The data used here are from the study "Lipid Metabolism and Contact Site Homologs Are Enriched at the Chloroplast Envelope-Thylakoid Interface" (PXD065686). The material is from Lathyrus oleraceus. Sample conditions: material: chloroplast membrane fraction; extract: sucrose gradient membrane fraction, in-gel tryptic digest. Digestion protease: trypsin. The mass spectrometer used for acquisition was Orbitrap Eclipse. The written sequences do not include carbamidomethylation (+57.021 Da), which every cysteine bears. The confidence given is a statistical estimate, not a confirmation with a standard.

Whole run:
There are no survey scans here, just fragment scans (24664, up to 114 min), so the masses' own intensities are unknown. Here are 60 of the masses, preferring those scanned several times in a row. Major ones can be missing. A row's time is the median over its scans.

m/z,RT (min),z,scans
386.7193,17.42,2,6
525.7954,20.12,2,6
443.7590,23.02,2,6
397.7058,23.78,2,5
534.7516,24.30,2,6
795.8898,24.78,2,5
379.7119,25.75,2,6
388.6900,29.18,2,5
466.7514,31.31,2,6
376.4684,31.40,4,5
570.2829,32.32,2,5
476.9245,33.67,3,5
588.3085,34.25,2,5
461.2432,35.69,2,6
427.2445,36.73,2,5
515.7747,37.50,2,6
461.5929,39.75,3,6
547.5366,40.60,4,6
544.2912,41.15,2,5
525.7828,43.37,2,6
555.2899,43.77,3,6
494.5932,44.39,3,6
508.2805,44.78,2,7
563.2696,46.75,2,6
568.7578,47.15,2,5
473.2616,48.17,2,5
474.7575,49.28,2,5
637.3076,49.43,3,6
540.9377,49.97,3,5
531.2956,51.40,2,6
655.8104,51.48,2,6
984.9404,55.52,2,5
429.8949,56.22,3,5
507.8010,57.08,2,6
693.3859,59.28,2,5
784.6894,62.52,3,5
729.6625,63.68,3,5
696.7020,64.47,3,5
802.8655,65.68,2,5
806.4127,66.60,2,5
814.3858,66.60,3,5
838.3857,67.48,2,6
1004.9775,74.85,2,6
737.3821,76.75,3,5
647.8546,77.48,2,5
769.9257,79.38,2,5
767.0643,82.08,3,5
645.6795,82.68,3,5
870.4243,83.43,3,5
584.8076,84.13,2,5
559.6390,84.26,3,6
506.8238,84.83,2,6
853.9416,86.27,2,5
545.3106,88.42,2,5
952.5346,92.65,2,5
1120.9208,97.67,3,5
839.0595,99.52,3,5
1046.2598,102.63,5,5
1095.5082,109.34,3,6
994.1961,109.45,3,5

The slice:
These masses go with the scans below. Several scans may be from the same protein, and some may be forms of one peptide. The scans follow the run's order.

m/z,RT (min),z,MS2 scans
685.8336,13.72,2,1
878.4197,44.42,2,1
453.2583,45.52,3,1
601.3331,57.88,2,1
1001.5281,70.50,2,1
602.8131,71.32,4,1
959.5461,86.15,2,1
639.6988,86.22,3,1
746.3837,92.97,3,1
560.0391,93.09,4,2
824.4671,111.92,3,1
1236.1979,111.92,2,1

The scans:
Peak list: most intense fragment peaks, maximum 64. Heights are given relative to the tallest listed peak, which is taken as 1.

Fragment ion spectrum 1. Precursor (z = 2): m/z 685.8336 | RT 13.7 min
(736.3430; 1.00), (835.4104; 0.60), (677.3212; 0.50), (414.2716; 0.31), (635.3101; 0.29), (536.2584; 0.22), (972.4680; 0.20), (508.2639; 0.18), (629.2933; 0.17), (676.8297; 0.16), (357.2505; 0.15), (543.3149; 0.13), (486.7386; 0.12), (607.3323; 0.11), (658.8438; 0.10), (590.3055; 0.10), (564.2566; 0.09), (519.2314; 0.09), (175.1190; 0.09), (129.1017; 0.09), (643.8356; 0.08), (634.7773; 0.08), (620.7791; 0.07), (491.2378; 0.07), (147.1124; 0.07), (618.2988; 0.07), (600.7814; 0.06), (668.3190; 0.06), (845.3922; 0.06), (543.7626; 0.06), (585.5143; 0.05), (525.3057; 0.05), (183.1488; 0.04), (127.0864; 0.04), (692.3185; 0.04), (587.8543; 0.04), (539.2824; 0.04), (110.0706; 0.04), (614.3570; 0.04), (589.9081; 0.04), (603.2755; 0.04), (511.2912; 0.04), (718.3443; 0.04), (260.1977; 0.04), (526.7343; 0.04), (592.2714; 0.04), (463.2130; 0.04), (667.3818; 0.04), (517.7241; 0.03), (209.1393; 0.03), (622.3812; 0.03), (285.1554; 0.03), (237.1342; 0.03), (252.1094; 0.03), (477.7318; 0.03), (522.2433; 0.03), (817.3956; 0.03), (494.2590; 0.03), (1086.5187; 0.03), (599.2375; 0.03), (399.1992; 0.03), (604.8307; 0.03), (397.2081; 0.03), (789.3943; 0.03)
Best hit: LGNNHVTATCGAR, probability 99%
Source protein: Enoyl reductase (ER) domain-containing protein (KIW84_074707, A0A9D5A093)
Assignments:
* 175.1190 = y1
* 463.2130 = y4
* 564.2566 = y5
* 736.3430 = y7
* 835.4104 = y8
* 972.4680 = y9
* 486.7386 = y9 2+
* 1086.5187 = y10
* 543.7626 = y10 2+
* 600.7814 = y11 2+
* 629.2933 = y12 2+
* 285.1554 = b3
* 399.1992 = b4
* 536.2584 = b5
* 817.3956 = y8-H2O
* 477.7318 = y9-H2O 2+
* 592.2714 = y11-NH3 2+
* 620.7791 = y12-NH3 2+
* 519.2314 = b5-NH3
* 618.2988 = b6-NH3
* 789.3943 = b8-H2O
* 508.2639 = a5
* 676.8297 = p-H2O 2+
* 677.3212 = p-NH3 2+
* 209.1393 = int HV-CO
* 237.1342 = int HV
* 252.1094 = int NH
* 110.0706 = imm H

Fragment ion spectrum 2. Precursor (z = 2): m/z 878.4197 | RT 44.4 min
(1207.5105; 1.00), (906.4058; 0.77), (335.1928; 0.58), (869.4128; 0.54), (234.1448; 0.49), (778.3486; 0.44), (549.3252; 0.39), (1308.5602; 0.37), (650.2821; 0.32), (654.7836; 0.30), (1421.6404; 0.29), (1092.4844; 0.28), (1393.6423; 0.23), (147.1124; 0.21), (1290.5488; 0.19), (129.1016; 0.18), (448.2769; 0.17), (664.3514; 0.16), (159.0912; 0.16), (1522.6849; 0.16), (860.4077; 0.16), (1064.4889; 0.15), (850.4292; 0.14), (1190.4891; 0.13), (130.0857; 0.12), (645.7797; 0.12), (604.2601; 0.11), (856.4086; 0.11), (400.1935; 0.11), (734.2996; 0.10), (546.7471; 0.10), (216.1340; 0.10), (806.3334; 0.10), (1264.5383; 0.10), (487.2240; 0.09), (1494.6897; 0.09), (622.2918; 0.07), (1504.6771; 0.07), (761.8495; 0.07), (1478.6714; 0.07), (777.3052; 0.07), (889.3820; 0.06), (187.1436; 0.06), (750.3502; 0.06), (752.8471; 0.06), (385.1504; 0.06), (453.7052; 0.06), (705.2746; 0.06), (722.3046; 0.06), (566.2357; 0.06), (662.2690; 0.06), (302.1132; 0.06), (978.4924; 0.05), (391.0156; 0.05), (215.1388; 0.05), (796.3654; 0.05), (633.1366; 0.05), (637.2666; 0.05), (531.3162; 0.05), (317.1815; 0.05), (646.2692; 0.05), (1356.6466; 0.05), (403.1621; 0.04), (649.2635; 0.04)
Best hit: RNESYQQWDTLTSK, probability 99%
Source protein: Maltose excess protein 1 (KIW84_075003, A0A9D4VSV7)
Assignments:
* 147.1124 = y1
* 234.1448 = y2
* 335.1928 = y3
* 448.2769 = y4
* 549.3252 = y5
* 664.3514 = y6
* 850.4292 = y7
* 978.4924 = y8
* 1356.6466 = y11
* 400.1935 = b3
* 487.2240 = b4
* 778.3486 = b6
* 906.4058 = b7
* 453.7052 = b7 2+
* 1092.4844 = b8
* 546.7471 = b8 2+
* 1207.5105 = b9
* 604.2601 = b9 2+
* 1308.5602 = b10
* 654.7836 = b10 2+
* 1421.6404 = b11
* 1522.6849 = b12
* 761.8495 = b12 2+
* 129.1016 = y1-H2O
* 130.0857 = y1-NH3
* 216.1340 = y2-H2O
* 317.1815 = y3-H2O
* 531.3162 = y5-H2O
* 889.3820 = b7-NH3
* 1190.4891 = b9-NH3
* 1290.5488 = b10-H2O
* 645.7797 = b10-H2O 2+
* 646.2692 = b10-NH3 2+
* 1504.6771 = b12-H2O
* 752.8471 = b12-H2O 2+
* 796.3654 = b13-H2O 2+
* 750.3502 = a6
* 1064.4889 = a8
* 1393.6423 = a11
* 1494.6897 = a12
* 869.4128 = p-H2O 2+
* 187.1436 = int TL-CO
* 215.1388 = int TL
* 302.1132 = int WD
* 385.1504 = int WDT-H2O
* 403.1621 = int WDT
* 159.0912 = imm W

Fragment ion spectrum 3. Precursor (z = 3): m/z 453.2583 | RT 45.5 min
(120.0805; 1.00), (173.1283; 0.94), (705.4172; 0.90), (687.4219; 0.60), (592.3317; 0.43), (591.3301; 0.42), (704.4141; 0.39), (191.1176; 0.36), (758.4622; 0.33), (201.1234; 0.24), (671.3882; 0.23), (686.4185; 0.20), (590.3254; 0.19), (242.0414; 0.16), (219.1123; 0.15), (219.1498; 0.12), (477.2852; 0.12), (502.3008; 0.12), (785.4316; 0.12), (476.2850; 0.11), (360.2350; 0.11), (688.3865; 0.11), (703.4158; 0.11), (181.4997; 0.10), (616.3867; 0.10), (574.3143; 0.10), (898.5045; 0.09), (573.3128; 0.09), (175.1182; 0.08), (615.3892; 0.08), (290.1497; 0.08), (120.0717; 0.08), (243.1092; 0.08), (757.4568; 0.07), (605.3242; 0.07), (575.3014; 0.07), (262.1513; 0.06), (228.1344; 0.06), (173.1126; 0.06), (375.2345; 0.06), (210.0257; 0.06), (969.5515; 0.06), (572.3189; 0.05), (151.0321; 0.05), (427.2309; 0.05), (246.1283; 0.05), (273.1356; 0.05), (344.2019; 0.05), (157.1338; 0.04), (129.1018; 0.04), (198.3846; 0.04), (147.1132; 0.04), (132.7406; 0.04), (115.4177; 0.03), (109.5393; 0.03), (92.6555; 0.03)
Best hit: VFAAALNPVDGKR, probability 95%
Source protein: Enoyl reductase (ER) domain-containing protein (KIW84_043701, A0A9D4XEI3)
Assignments:
* 175.1182 = y1
* 360.2350 = y3
* 671.3882 = y6
* 785.4316 = y7
* 898.5045 = y8
* 969.5515 = y9
* 592.3317 = b12 2+
* 219.1498 = a2
* 290.1497 = int FAA
* 120.0805 = imm F

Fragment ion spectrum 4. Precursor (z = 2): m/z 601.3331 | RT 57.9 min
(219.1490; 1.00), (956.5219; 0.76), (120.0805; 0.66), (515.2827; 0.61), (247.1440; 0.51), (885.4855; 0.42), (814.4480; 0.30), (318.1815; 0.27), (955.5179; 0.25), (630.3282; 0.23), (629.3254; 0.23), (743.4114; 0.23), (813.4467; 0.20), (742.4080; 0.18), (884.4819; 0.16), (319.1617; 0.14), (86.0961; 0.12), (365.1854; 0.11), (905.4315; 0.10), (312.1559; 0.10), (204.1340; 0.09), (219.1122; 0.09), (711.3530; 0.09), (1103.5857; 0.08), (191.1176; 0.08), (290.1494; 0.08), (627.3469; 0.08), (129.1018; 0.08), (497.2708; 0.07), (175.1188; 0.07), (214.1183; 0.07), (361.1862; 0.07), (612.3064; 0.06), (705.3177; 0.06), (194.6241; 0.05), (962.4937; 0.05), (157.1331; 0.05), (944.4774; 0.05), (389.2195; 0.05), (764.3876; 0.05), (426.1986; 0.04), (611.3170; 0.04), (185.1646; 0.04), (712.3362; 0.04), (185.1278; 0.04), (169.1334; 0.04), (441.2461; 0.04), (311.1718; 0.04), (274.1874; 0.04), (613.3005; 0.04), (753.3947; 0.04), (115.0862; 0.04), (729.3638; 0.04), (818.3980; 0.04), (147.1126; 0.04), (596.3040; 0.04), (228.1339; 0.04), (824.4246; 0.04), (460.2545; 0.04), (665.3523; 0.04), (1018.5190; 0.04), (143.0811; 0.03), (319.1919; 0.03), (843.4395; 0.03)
Compared with scan 3, the neutral mass is about 156.10 Da lighter. Moved by the same mass: scan 3's y3 to 204.1340 (y2 here), y6 to 515.2827 (y5 here), y7 to 629.3254 (y6 here), y8 to 742.4080 (y7 here), y9 to 813.4467 (y8 here).
Best hit: VFAAALNPVDGK, probability 99%
Source protein: Enoyl reductase (ER) domain-containing protein (KIW84_043701, A0A9D4XEI3)
Assignments:
* 147.1126 = y1
* 204.1340 = y2
* 319.1617 = y3
* 515.2827 = y5
* 629.3254 = y6
* 742.4080 = y7
* 813.4467 = y8
* 884.4819 = y9
* 955.5179 = y10
* 247.1440 = b2
* 318.1815 = b3
* 389.2195 = b4
* 460.2545 = b5
* 129.1018 = y1-H2O
* 497.2708 = y5-H2O
* 611.3170 = y6-H2O
* 219.1490 = a2
* 115.0862 = int AA-CO
* 143.0811 = int AA
* 157.1331 = int AL-CO
* 185.1278 = int AL
* 191.1176 = int FA-CO
* 214.1183 = int AAA
* 219.1122 = int FA
* 228.1339 = int LN
* 290.1494 = int FAA
* 311.1718 = int NPV
* 312.1559 = int PVD
* 361.1862 = int FAAA
* 426.1986 = int NPVD
* 86.0961 = imm L/I
* 120.0805 = imm F

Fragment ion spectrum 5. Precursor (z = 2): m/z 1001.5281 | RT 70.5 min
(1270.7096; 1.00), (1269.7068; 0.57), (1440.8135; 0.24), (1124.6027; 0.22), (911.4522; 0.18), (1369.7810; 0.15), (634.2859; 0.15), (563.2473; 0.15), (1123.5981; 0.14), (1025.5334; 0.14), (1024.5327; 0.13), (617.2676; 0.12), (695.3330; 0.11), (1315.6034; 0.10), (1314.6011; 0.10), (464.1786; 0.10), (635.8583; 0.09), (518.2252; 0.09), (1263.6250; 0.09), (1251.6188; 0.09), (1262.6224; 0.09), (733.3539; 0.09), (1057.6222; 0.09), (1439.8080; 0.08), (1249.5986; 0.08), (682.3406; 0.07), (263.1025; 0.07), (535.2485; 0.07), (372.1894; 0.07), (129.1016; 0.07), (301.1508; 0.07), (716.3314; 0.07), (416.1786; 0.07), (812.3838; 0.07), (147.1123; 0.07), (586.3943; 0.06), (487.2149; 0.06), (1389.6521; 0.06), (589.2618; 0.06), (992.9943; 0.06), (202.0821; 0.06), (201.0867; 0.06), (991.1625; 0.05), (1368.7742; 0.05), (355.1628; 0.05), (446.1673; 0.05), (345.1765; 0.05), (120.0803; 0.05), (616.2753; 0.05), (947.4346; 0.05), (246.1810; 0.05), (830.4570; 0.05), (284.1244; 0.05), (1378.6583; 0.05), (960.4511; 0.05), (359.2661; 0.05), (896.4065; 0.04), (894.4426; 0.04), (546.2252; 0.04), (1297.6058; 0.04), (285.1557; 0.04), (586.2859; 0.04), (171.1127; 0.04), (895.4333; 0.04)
Best hit: FDSNVAVPDVKEDQVLVK, probability 99%
Source protein: Enoyl reductase (ER) domain-containing protein (KIW84_043701, A0A9D4XEI3)
Assignments:
* 147.1123 = y1
* 246.1810 = y2
* 359.2661 = y3
* 586.3943 = y5
* 830.4570 = y7
* 1057.6222 = y9
* 1269.7068 = y11
* 1368.7742 = y12
* 1439.8080 = y13
* 263.1025 = b2
* 464.1786 = b4
* 563.2473 = b5
* 634.2859 = b6
* 733.3539 = b7
* 129.1016 = y1-H2O
* 446.1673 = b4-H2O
* 546.2252 = b5-NH3
* 616.2753 = b6-H2O
* 716.3314 = b7-NH3
* 812.3838 = b8-H2O
* 535.2485 = a5
* 285.1557 = int NVA
* 301.1508 = int SNV
* 372.1894 = int SNVA
* 416.1786 = int DSNV
* 120.0803 = imm F

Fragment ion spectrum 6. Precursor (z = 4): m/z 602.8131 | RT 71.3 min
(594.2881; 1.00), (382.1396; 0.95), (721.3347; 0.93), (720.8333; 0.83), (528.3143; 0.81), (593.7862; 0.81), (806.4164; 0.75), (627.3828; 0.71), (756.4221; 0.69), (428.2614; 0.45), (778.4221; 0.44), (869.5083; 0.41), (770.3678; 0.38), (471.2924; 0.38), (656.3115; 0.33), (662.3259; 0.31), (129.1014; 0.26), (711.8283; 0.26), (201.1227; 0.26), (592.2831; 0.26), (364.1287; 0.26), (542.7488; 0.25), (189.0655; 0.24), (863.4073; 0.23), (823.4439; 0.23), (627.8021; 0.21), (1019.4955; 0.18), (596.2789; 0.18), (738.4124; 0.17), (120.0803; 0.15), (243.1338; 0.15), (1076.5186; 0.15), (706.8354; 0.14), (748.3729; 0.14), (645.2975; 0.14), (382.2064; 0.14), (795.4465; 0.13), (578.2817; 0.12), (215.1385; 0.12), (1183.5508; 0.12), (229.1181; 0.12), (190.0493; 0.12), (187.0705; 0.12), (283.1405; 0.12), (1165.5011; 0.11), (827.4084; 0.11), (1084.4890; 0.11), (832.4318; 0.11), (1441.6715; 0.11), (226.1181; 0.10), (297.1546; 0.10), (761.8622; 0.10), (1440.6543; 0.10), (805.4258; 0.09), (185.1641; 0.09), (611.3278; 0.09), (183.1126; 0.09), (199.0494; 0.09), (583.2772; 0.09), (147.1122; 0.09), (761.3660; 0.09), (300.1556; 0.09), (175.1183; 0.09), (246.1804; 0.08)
Best hit: KFPHTPCTDVAGEVLEVGPQVK, probability 99%
Source protein: Enoyl reductase (ER) domain-containing protein (KIW84_074707, A0A9D5A093)
Assignments:
* 147.1122 = y1
* 246.1804 = y2
* 471.2924 = y4
* 528.3143 = y5
* 627.3828 = y6
* 756.4221 = y7
* 869.5083 = y8
* 611.3278 = b5
* 1084.4890 = b9
* 542.7488 = b9 2+
* 1183.5508 = b10
* 592.2831 = b10 2+
* 627.8021 = b11 2+
* 656.3115 = b12 2+
* 1440.6543 = b13
* 720.8333 = b13 2+
* 770.3678 = b14 2+
* 129.1014 = y1-H2O
* 738.4124 = y7-H2O
* 583.2772 = b10-H2O 2+
* 711.8283 = b13-H2O 2+
* 761.3660 = b14-H2O 2+
* 761.8622 = b14-NH3 2+
* 283.1405 = int GPQ
* 382.2064 = int VGPQ
* 120.0803 = imm F
* 721.3347 = b13 2+ 13C

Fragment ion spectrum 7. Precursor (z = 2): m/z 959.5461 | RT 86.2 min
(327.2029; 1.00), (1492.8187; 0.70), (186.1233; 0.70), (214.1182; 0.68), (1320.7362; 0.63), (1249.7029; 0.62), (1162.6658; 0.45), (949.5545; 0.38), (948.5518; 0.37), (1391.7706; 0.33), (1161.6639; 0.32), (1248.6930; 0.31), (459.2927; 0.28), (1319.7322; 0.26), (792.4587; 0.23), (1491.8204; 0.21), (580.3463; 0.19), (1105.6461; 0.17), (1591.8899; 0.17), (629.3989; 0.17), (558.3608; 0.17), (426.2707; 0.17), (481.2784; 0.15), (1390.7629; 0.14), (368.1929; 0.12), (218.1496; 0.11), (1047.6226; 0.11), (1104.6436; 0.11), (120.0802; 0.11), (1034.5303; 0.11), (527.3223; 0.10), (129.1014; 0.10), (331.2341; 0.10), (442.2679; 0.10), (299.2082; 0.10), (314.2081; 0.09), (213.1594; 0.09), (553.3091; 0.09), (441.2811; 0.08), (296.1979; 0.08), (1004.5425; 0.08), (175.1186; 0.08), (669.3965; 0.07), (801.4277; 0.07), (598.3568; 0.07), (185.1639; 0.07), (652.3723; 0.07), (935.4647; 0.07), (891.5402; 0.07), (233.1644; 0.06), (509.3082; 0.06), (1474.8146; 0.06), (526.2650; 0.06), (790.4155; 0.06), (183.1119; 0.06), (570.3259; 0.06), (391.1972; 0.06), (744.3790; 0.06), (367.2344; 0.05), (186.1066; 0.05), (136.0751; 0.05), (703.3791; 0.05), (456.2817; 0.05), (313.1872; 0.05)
Best hit: NVLVTAASGGVGVYAVQLAK as its M+1 isotope, probability 99%
Source protein: Enoyl reductase (ER) domain-containing protein (KIW84_074707, A0A9D5A093)
Assignments:
* 218.1496 = y2
* 331.2341 = y3
* 459.2927 = y4
* 558.3608 = y5
* 629.3989 = y6
* 792.4587 = y7
* 891.5402 = y8
* 948.5518 = y9
* 1047.6226 = y10
* 1104.6436 = y11
* 1161.6639 = y12
* 1248.6930 = y13
* 1319.7322 = y14
* 1390.7629 = y15
* 1491.8204 = y16
* 214.1182 = b2
* 327.2029 = b3
* 426.2707 = b4
* 527.3223 = b5
* 598.3568 = b6
* 669.3965 = b7
* 129.1014 = y1-H2O
* 314.2081 = y3-NH3
* 441.2811 = y4-H2O
* 442.2679 = y4-NH3
* 509.3082 = b5-H2O
* 580.3463 = b6-H2O
* 652.3723 = b7-NH3
* 186.1233 = a2
* 299.2082 = a3
* 185.1639 = int VL-CO
* 213.1594 = int VL
* 313.1872 = int QLA
* 391.1972 = int GVYA
* 136.0751 = imm Y
* 949.5545 = y9 13C
* 1105.6461 = y11 13C
* 1162.6658 = y12 13C
* 1249.7029 = y13 13C
* 1320.7362 = y14 13C
* 1391.7706 = y15 13C
* 1492.8187 = y16 13C

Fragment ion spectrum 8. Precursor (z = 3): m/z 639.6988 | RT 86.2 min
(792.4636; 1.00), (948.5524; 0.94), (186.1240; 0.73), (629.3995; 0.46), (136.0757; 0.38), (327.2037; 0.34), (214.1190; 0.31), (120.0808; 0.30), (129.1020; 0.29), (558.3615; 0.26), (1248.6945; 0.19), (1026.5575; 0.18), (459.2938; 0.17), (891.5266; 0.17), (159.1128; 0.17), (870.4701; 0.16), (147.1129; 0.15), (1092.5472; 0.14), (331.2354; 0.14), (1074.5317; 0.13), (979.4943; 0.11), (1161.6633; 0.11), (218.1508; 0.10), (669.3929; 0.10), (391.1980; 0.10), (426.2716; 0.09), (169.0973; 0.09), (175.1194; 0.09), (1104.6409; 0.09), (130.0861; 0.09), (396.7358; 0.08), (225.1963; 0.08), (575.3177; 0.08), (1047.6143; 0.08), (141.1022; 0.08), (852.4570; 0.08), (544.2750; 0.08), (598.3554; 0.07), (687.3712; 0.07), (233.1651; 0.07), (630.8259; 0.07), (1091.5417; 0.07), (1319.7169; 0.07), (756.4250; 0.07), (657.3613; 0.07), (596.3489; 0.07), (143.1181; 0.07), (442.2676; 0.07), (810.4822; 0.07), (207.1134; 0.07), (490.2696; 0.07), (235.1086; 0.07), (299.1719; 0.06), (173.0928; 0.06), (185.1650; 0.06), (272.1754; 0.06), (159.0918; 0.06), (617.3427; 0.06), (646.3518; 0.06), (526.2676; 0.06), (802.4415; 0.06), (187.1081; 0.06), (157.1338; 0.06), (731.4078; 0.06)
Best hit: NVLVTAASGGVGVYAVQLAK, probability 99%
Source protein: Enoyl reductase (ER) domain-containing protein (KIW84_074707, A0A9D5A093)
Assignments:
* 147.1129 = y1
* 218.1508 = y2
* 331.2354 = y3
* 459.2938 = y4
* 558.3615 = y5
* 629.3995 = y6
* 792.4636 = y7
* 396.7358 = y7 2+
* 891.5266 = y8
* 948.5524 = y9
* 1047.6143 = y10
* 1104.6409 = y11
* 1161.6633 = y12
* 1248.6945 = y13
* 214.1190 = b2
* 327.2037 = b3
* 426.2716 = b4
* 598.3554 = b6
* 669.3929 = b7
* 756.4250 = b8
* 870.4701 = b10
* 1026.5575 = b12
* 129.1020 = y1-H2O
* 130.0861 = y1-NH3
* 442.2676 = y4-NH3
* 687.3712 = y15-NH3 2+
* 852.4570 = b10-H2O
* 186.1240 = a2
* 173.0928 = int TA
* 207.1134 = int YA-CO
* 235.1086 = int YA
* 299.1719 = int AVQ
* 391.1980 = int GVYA
* 136.0757 = imm Y

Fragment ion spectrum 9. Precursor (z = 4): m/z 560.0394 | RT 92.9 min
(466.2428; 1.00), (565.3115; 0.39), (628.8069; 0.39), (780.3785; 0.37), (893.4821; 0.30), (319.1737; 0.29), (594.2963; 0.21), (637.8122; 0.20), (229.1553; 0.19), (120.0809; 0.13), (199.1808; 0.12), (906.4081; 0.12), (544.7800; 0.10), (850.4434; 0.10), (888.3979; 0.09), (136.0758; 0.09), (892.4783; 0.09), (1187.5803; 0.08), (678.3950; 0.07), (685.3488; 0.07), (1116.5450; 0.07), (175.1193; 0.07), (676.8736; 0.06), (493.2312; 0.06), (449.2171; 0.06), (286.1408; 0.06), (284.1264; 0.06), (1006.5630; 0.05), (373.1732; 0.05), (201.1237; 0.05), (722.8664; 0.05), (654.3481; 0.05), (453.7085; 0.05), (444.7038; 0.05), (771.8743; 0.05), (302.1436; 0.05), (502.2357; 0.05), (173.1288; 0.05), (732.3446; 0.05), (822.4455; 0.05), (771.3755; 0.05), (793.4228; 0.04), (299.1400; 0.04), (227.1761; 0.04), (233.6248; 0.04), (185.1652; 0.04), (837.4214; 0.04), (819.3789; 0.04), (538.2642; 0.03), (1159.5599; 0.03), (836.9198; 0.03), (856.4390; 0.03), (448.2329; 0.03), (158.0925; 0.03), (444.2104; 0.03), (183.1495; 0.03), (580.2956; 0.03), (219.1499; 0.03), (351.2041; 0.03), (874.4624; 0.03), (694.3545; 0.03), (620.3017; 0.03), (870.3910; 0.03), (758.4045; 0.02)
Best hit: DSVVHGHSSPLASLGDLVFGSR, probability 99%
Source protein: Maltose excess protein 1 (KIW84_075003, A0A9D4VSV7)
Assignments:
* 175.1193 = y1
* 319.1737 = y3
* 466.2428 = y4
* 233.6248 = y4 2+
* 565.3115 = y5
* 678.3950 = y6
* 793.4228 = y7
* 850.4434 = y8
* 538.2642 = b5
* 732.3446 = b7
* 819.3789 = b8
* 906.4081 = b9
* 453.7085 = b9 2+
* 502.2357 = b10 2+
* 1116.5450 = b11
* 1187.5803 = b12
* 594.2963 = b12 2+
* 637.8122 = b13 2+
* 694.3545 = b14 2+
* 722.8664 = b15 2+
* 780.3785 = b16 2+
* 836.9198 = b17 2+
* 158.0925 = y1-NH3
* 302.1436 = y3-NH3
* 448.2329 = y4-H2O
* 449.2171 = y4-NH3
* 284.1264 = b3-H2O
* 888.3979 = b9-H2O
* 444.7038 = b9-H2O 2+
* 493.2312 = b10-H2O 2+
* 628.8069 = b13-H2O 2+
* 685.3488 = b14-H2O 2+
* 771.3755 = b16-H2O 2+
* 173.1288 = int SL-CO
* 201.1237 = int SL
* 286.1408 = int LGD
* 373.1732 = int SLGD
* 120.0809 = imm F
* 771.8743 = b16-H2O 2+ 13C
* 837.4214 = b17 2+ 13C

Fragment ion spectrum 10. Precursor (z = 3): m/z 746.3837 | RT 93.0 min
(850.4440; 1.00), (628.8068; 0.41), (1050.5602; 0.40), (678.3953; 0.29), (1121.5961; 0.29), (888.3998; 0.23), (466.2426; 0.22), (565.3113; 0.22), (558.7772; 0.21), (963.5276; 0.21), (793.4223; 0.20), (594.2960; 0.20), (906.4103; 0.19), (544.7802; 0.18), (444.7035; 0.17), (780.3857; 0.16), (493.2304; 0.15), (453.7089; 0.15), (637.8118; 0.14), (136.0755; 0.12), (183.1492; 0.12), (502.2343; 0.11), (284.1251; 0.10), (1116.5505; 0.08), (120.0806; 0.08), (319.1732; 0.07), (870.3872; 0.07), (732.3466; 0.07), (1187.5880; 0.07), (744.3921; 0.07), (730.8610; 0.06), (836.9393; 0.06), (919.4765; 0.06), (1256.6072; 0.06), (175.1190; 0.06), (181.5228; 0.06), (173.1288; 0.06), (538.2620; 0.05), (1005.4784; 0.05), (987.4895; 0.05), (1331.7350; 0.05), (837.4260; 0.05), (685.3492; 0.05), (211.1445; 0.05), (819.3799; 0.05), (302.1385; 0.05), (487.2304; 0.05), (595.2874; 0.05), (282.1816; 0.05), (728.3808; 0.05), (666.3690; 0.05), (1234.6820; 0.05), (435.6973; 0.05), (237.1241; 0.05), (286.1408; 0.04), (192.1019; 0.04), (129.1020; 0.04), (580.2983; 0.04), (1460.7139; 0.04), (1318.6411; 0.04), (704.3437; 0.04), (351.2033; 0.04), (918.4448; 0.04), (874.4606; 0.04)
The same neutral mass as scan 9, at another charge and at about the same time. The peaks in common include that scan's b16 2+, y1, y3, y4, y5, y6, y7 and y8.
Best hit: DSVVHGHSSPLASLGDLVFGSR, probability 99%
Source protein: Maltose excess protein 1 (KIW84_075003, A0A9D4VSV7)
Assignments:
* 175.1190 = y1
* 319.1732 = y3
* 466.2426 = y4
* 565.3113 = y5
* 678.3953 = y6
* 793.4223 = y7
* 850.4440 = y8
* 963.5276 = y9
* 1050.5602 = y10
* 1121.5961 = y11
* 1234.6820 = y12
* 1331.7350 = y13
* 666.3690 = y13 2+
* 302.1385 = b3
* 538.2620 = b5
* 595.2874 = b6
* 732.3466 = b7
* 819.3799 = b8
* 906.4103 = b9
* 453.7089 = b9 2+
* 502.2343 = b10 2+
* 1116.5505 = b11
* 558.7772 = b11 2+
* 1187.5880 = b12
* 594.2960 = b12 2+
* 637.8118 = b13 2+
* 780.3857 = b16 2+
* 744.3921 = y15-H2O 2+
* 284.1251 = b3-H2O
* 888.3998 = b9-H2O
* 444.7035 = b9-H2O 2+
* 493.2304 = b10-H2O 2+
* 1256.6072 = b13-H2O
* 628.8068 = b13-H2O 2+
* 685.3492 = b14-H2O 2+
* 183.1492 = int PL-CO
* 211.1445 = int PL
* 282.1816 = int PLA
* 286.1408 = int LGD
* 120.0806 = imm F

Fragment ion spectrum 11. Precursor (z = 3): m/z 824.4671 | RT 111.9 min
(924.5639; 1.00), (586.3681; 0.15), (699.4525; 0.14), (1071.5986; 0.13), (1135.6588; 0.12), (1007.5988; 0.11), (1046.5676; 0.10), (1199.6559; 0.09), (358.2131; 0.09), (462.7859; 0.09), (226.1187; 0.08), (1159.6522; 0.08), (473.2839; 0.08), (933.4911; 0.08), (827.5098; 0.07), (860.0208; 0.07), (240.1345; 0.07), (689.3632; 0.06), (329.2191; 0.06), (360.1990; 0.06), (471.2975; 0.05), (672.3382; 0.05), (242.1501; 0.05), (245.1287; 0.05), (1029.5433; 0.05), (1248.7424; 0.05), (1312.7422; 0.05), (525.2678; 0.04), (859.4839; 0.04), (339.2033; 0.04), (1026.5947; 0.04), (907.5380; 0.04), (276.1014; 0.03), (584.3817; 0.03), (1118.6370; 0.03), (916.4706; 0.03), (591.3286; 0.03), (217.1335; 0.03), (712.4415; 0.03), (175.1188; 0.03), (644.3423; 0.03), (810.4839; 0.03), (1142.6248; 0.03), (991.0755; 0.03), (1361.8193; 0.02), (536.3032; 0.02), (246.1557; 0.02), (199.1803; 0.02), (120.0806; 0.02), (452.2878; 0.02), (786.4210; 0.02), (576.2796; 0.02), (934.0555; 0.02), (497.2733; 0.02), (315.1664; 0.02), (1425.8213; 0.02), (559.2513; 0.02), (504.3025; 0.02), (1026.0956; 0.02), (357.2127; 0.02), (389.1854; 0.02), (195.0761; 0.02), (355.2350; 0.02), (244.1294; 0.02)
Best hit: LSGVANFPFLLLQM[Oxidation]PQILLNAR, probability 99%
Source protein: Maltose excess protein 1 (KIW84_075003, A0A9D4VSV7)
Assignments:
* 175.1188 = y1
* 246.1557 = y2
* 360.1990 = y3
* 473.2839 = y4
* 586.3681 = y5
* 699.4525 = y6
* 827.5098 = y7
* 924.5639 = y8
* 462.7859 = y8 2+
* 1071.5986 = y9
* 536.3032 = y9 2+
* 1199.6559 = y10
* 1312.7422 = y11
* 1425.8213 = y12
* 357.2127 = b4
* 689.3632 = b7
* 786.4210 = b8
* 933.4911 = b9
* 1046.5676 = b10
* 1159.6522 = b11
* 810.4839 = y7-NH3
* 907.5380 = y8-NH3
* 1007.5988 = y9-CH4SO
* 504.3025 = y9-CH4SO 2+
* 1135.6588 = y10-CH4SO
* 1248.7424 = y11-CH4SO
* 1361.8193 = y12-CH4SO
* 240.1345 = b3-H2O
* 339.2033 = b4-H2O
* 525.2678 = b6-NH3
* 672.3382 = b7-NH3
* 1029.5433 = b10-NH3
* 1142.6248 = b11-NH3
* 329.2191 = a4
* 217.1335 = int FP-CO
* 226.1187 = int PQ
* 242.1501 = int LQ
* 244.1294 = int SGV
* 245.1287 = int FP
* 276.1014 = int QM[Oxidation]
* 315.1664 = int SGVA
* 355.2350 = int LLQ
* 358.2131 = int PFL
* 389.1854 = int LQM[Oxidation]
* 452.2878 = int PQIL
* 471.2975 = int PFLL
* 584.3817 = int PFLLL
* 712.4415 = int PFLLLQ
* 120.0806 = imm F

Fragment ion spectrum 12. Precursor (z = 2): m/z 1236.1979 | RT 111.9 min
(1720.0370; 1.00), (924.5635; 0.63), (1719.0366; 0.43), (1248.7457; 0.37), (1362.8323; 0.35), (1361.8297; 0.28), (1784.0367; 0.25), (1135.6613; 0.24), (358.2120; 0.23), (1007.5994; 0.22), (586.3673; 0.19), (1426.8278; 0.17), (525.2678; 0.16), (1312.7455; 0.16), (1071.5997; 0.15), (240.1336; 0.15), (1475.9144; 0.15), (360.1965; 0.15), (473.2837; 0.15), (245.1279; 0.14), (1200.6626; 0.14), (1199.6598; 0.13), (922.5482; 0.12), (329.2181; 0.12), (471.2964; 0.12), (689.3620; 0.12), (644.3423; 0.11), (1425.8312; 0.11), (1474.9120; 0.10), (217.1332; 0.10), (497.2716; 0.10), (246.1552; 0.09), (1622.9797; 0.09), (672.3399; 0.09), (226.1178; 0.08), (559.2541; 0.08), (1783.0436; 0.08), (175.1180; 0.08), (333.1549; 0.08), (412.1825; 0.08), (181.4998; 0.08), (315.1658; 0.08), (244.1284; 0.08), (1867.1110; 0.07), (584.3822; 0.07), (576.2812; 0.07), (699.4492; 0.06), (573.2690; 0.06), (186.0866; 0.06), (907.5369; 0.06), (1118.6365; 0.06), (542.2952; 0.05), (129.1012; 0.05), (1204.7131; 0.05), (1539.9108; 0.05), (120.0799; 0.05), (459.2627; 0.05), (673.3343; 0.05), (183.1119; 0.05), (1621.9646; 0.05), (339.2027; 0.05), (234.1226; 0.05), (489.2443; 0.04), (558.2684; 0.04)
The same neutral mass as scan 11, at another charge and at about the same time. Shared peaks include scan 11's y4, y5, y6, y8, y9, y10, y11 and y12.
Best hit: LSGVANFPFLLLQM[Oxidation]PQILLNAR, probability 99%
Source protein: Maltose excess protein 1 (KIW84_075003, A0A9D4VSV7)
Assignments:
* 175.1180 = y1
* 246.1552 = y2
* 360.1965 = y3
* 473.2837 = y4
* 586.3673 = y5
* 699.4492 = y6
* 924.5635 = y8
* 1071.5997 = y9
* 1199.6598 = y10
* 1312.7455 = y11
* 1425.8312 = y12
* 1783.0436 = y15
* 542.2952 = b6
* 689.3620 = b7
* 907.5369 = y8-NH3
* 1007.5994 = y9-CH4SO
* 1135.6613 = y10-CH4SO
* 1248.7457 = y11-CH4SO
* 1361.8297 = y12-CH4SO
* 1474.9120 = y13-CH4SO
* 1719.0366 = y15-CH4SO
* 183.1119 = b2-H2O
* 240.1336 = b3-H2O
* 339.2027 = b4-H2O
* 525.2678 = b6-NH3
* 672.3399 = b7-NH3
* 226.1178 = int SGV-H2O
* 244.1284 = int SGV
* 315.1658 = int SGVA
* 333.1549 = int ANF
* 358.2120 = int PFL
* 471.2964 = int PFLL
* 584.3822 = int PFLLL
* 120.0799 = imm F
* 1200.6626 = y10 13C
* 1362.8323 = y12-CH4SO 13C
* 1426.8278 = y12 13C
* 1475.9144 = y13-CH4SO 13C

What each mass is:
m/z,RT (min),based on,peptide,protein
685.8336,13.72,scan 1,LGNNHVTATCGAR,Enoyl reductase (ER) domain-containing protein (A0A9D5A093)
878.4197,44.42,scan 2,RNESYQQWDTLTSK,Maltose excess protein 1 (A0A9D4VSV7)
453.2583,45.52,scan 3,VFAAALNPVDGKR,Enoyl reductase (ER) domain-containing protein (A0A9D4XEI3)
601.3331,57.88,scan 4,VFAAALNPVDGK,Enoyl reductase (ER) domain-containing protein (A0A9D4XEI3)
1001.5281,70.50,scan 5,FDSNVAVPDVKEDQVLVK,Enoyl reductase (ER) domain-containing protein (A0A9D4XEI3)
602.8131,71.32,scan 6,KFPHTPCTDVAGEVLEVGPQVK,Enoyl reductase (ER) domain-containing protein (A0A9D5A093)
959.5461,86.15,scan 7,NVLVTAASGGVGVYAVQLAK as its M+1 isotope,Enoyl reductase (ER) domain-containing protein (A0A9D5A093)
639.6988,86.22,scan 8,NVLVTAASGGVGVYAVQLAK,Enoyl reductase (ER) domain-containing protein (A0A9D5A093)
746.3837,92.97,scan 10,DSVVHGHSSPLASLGDLVFGSR,Maltose excess protein 1 (A0A9D4VSV7)
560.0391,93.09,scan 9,DSVVHGHSSPLASLGDLVFGSR,Maltose excess protein 1 (A0A9D4VSV7)
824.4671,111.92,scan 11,LSGVANFPFLLLQM[Oxidation]PQILLNAR,Maltose excess protein 1 (A0A9D4VSV7)
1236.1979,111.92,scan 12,LSGVANFPFLLLQM[Oxidation]PQILLNAR,Maltose excess protein 1 (A0A9D4VSV7)

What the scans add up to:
- Scans 1, 6, 7 and 8: 3 peptides of Enoyl reductase (ER) domain-containing protein (KIW84_074707, A0A9D5A093). These scans cover residues 65-86 and 159-191 of its 330 residues.
- Scans 2, 9, 10, 11 and 12: 3 peptides of Maltose excess protein 1 (KIW84_075003, A0A9D4VSV7). These scans cover residues 78-113 and 378-399 of its 400 residues.
- Scans 3, 4 and 5: 3 peptides of Enoyl reductase (ER) domain-containing protein (KIW84_043701, A0A9D4XEI3). These scans cover residues 96-126 of its 388 residues.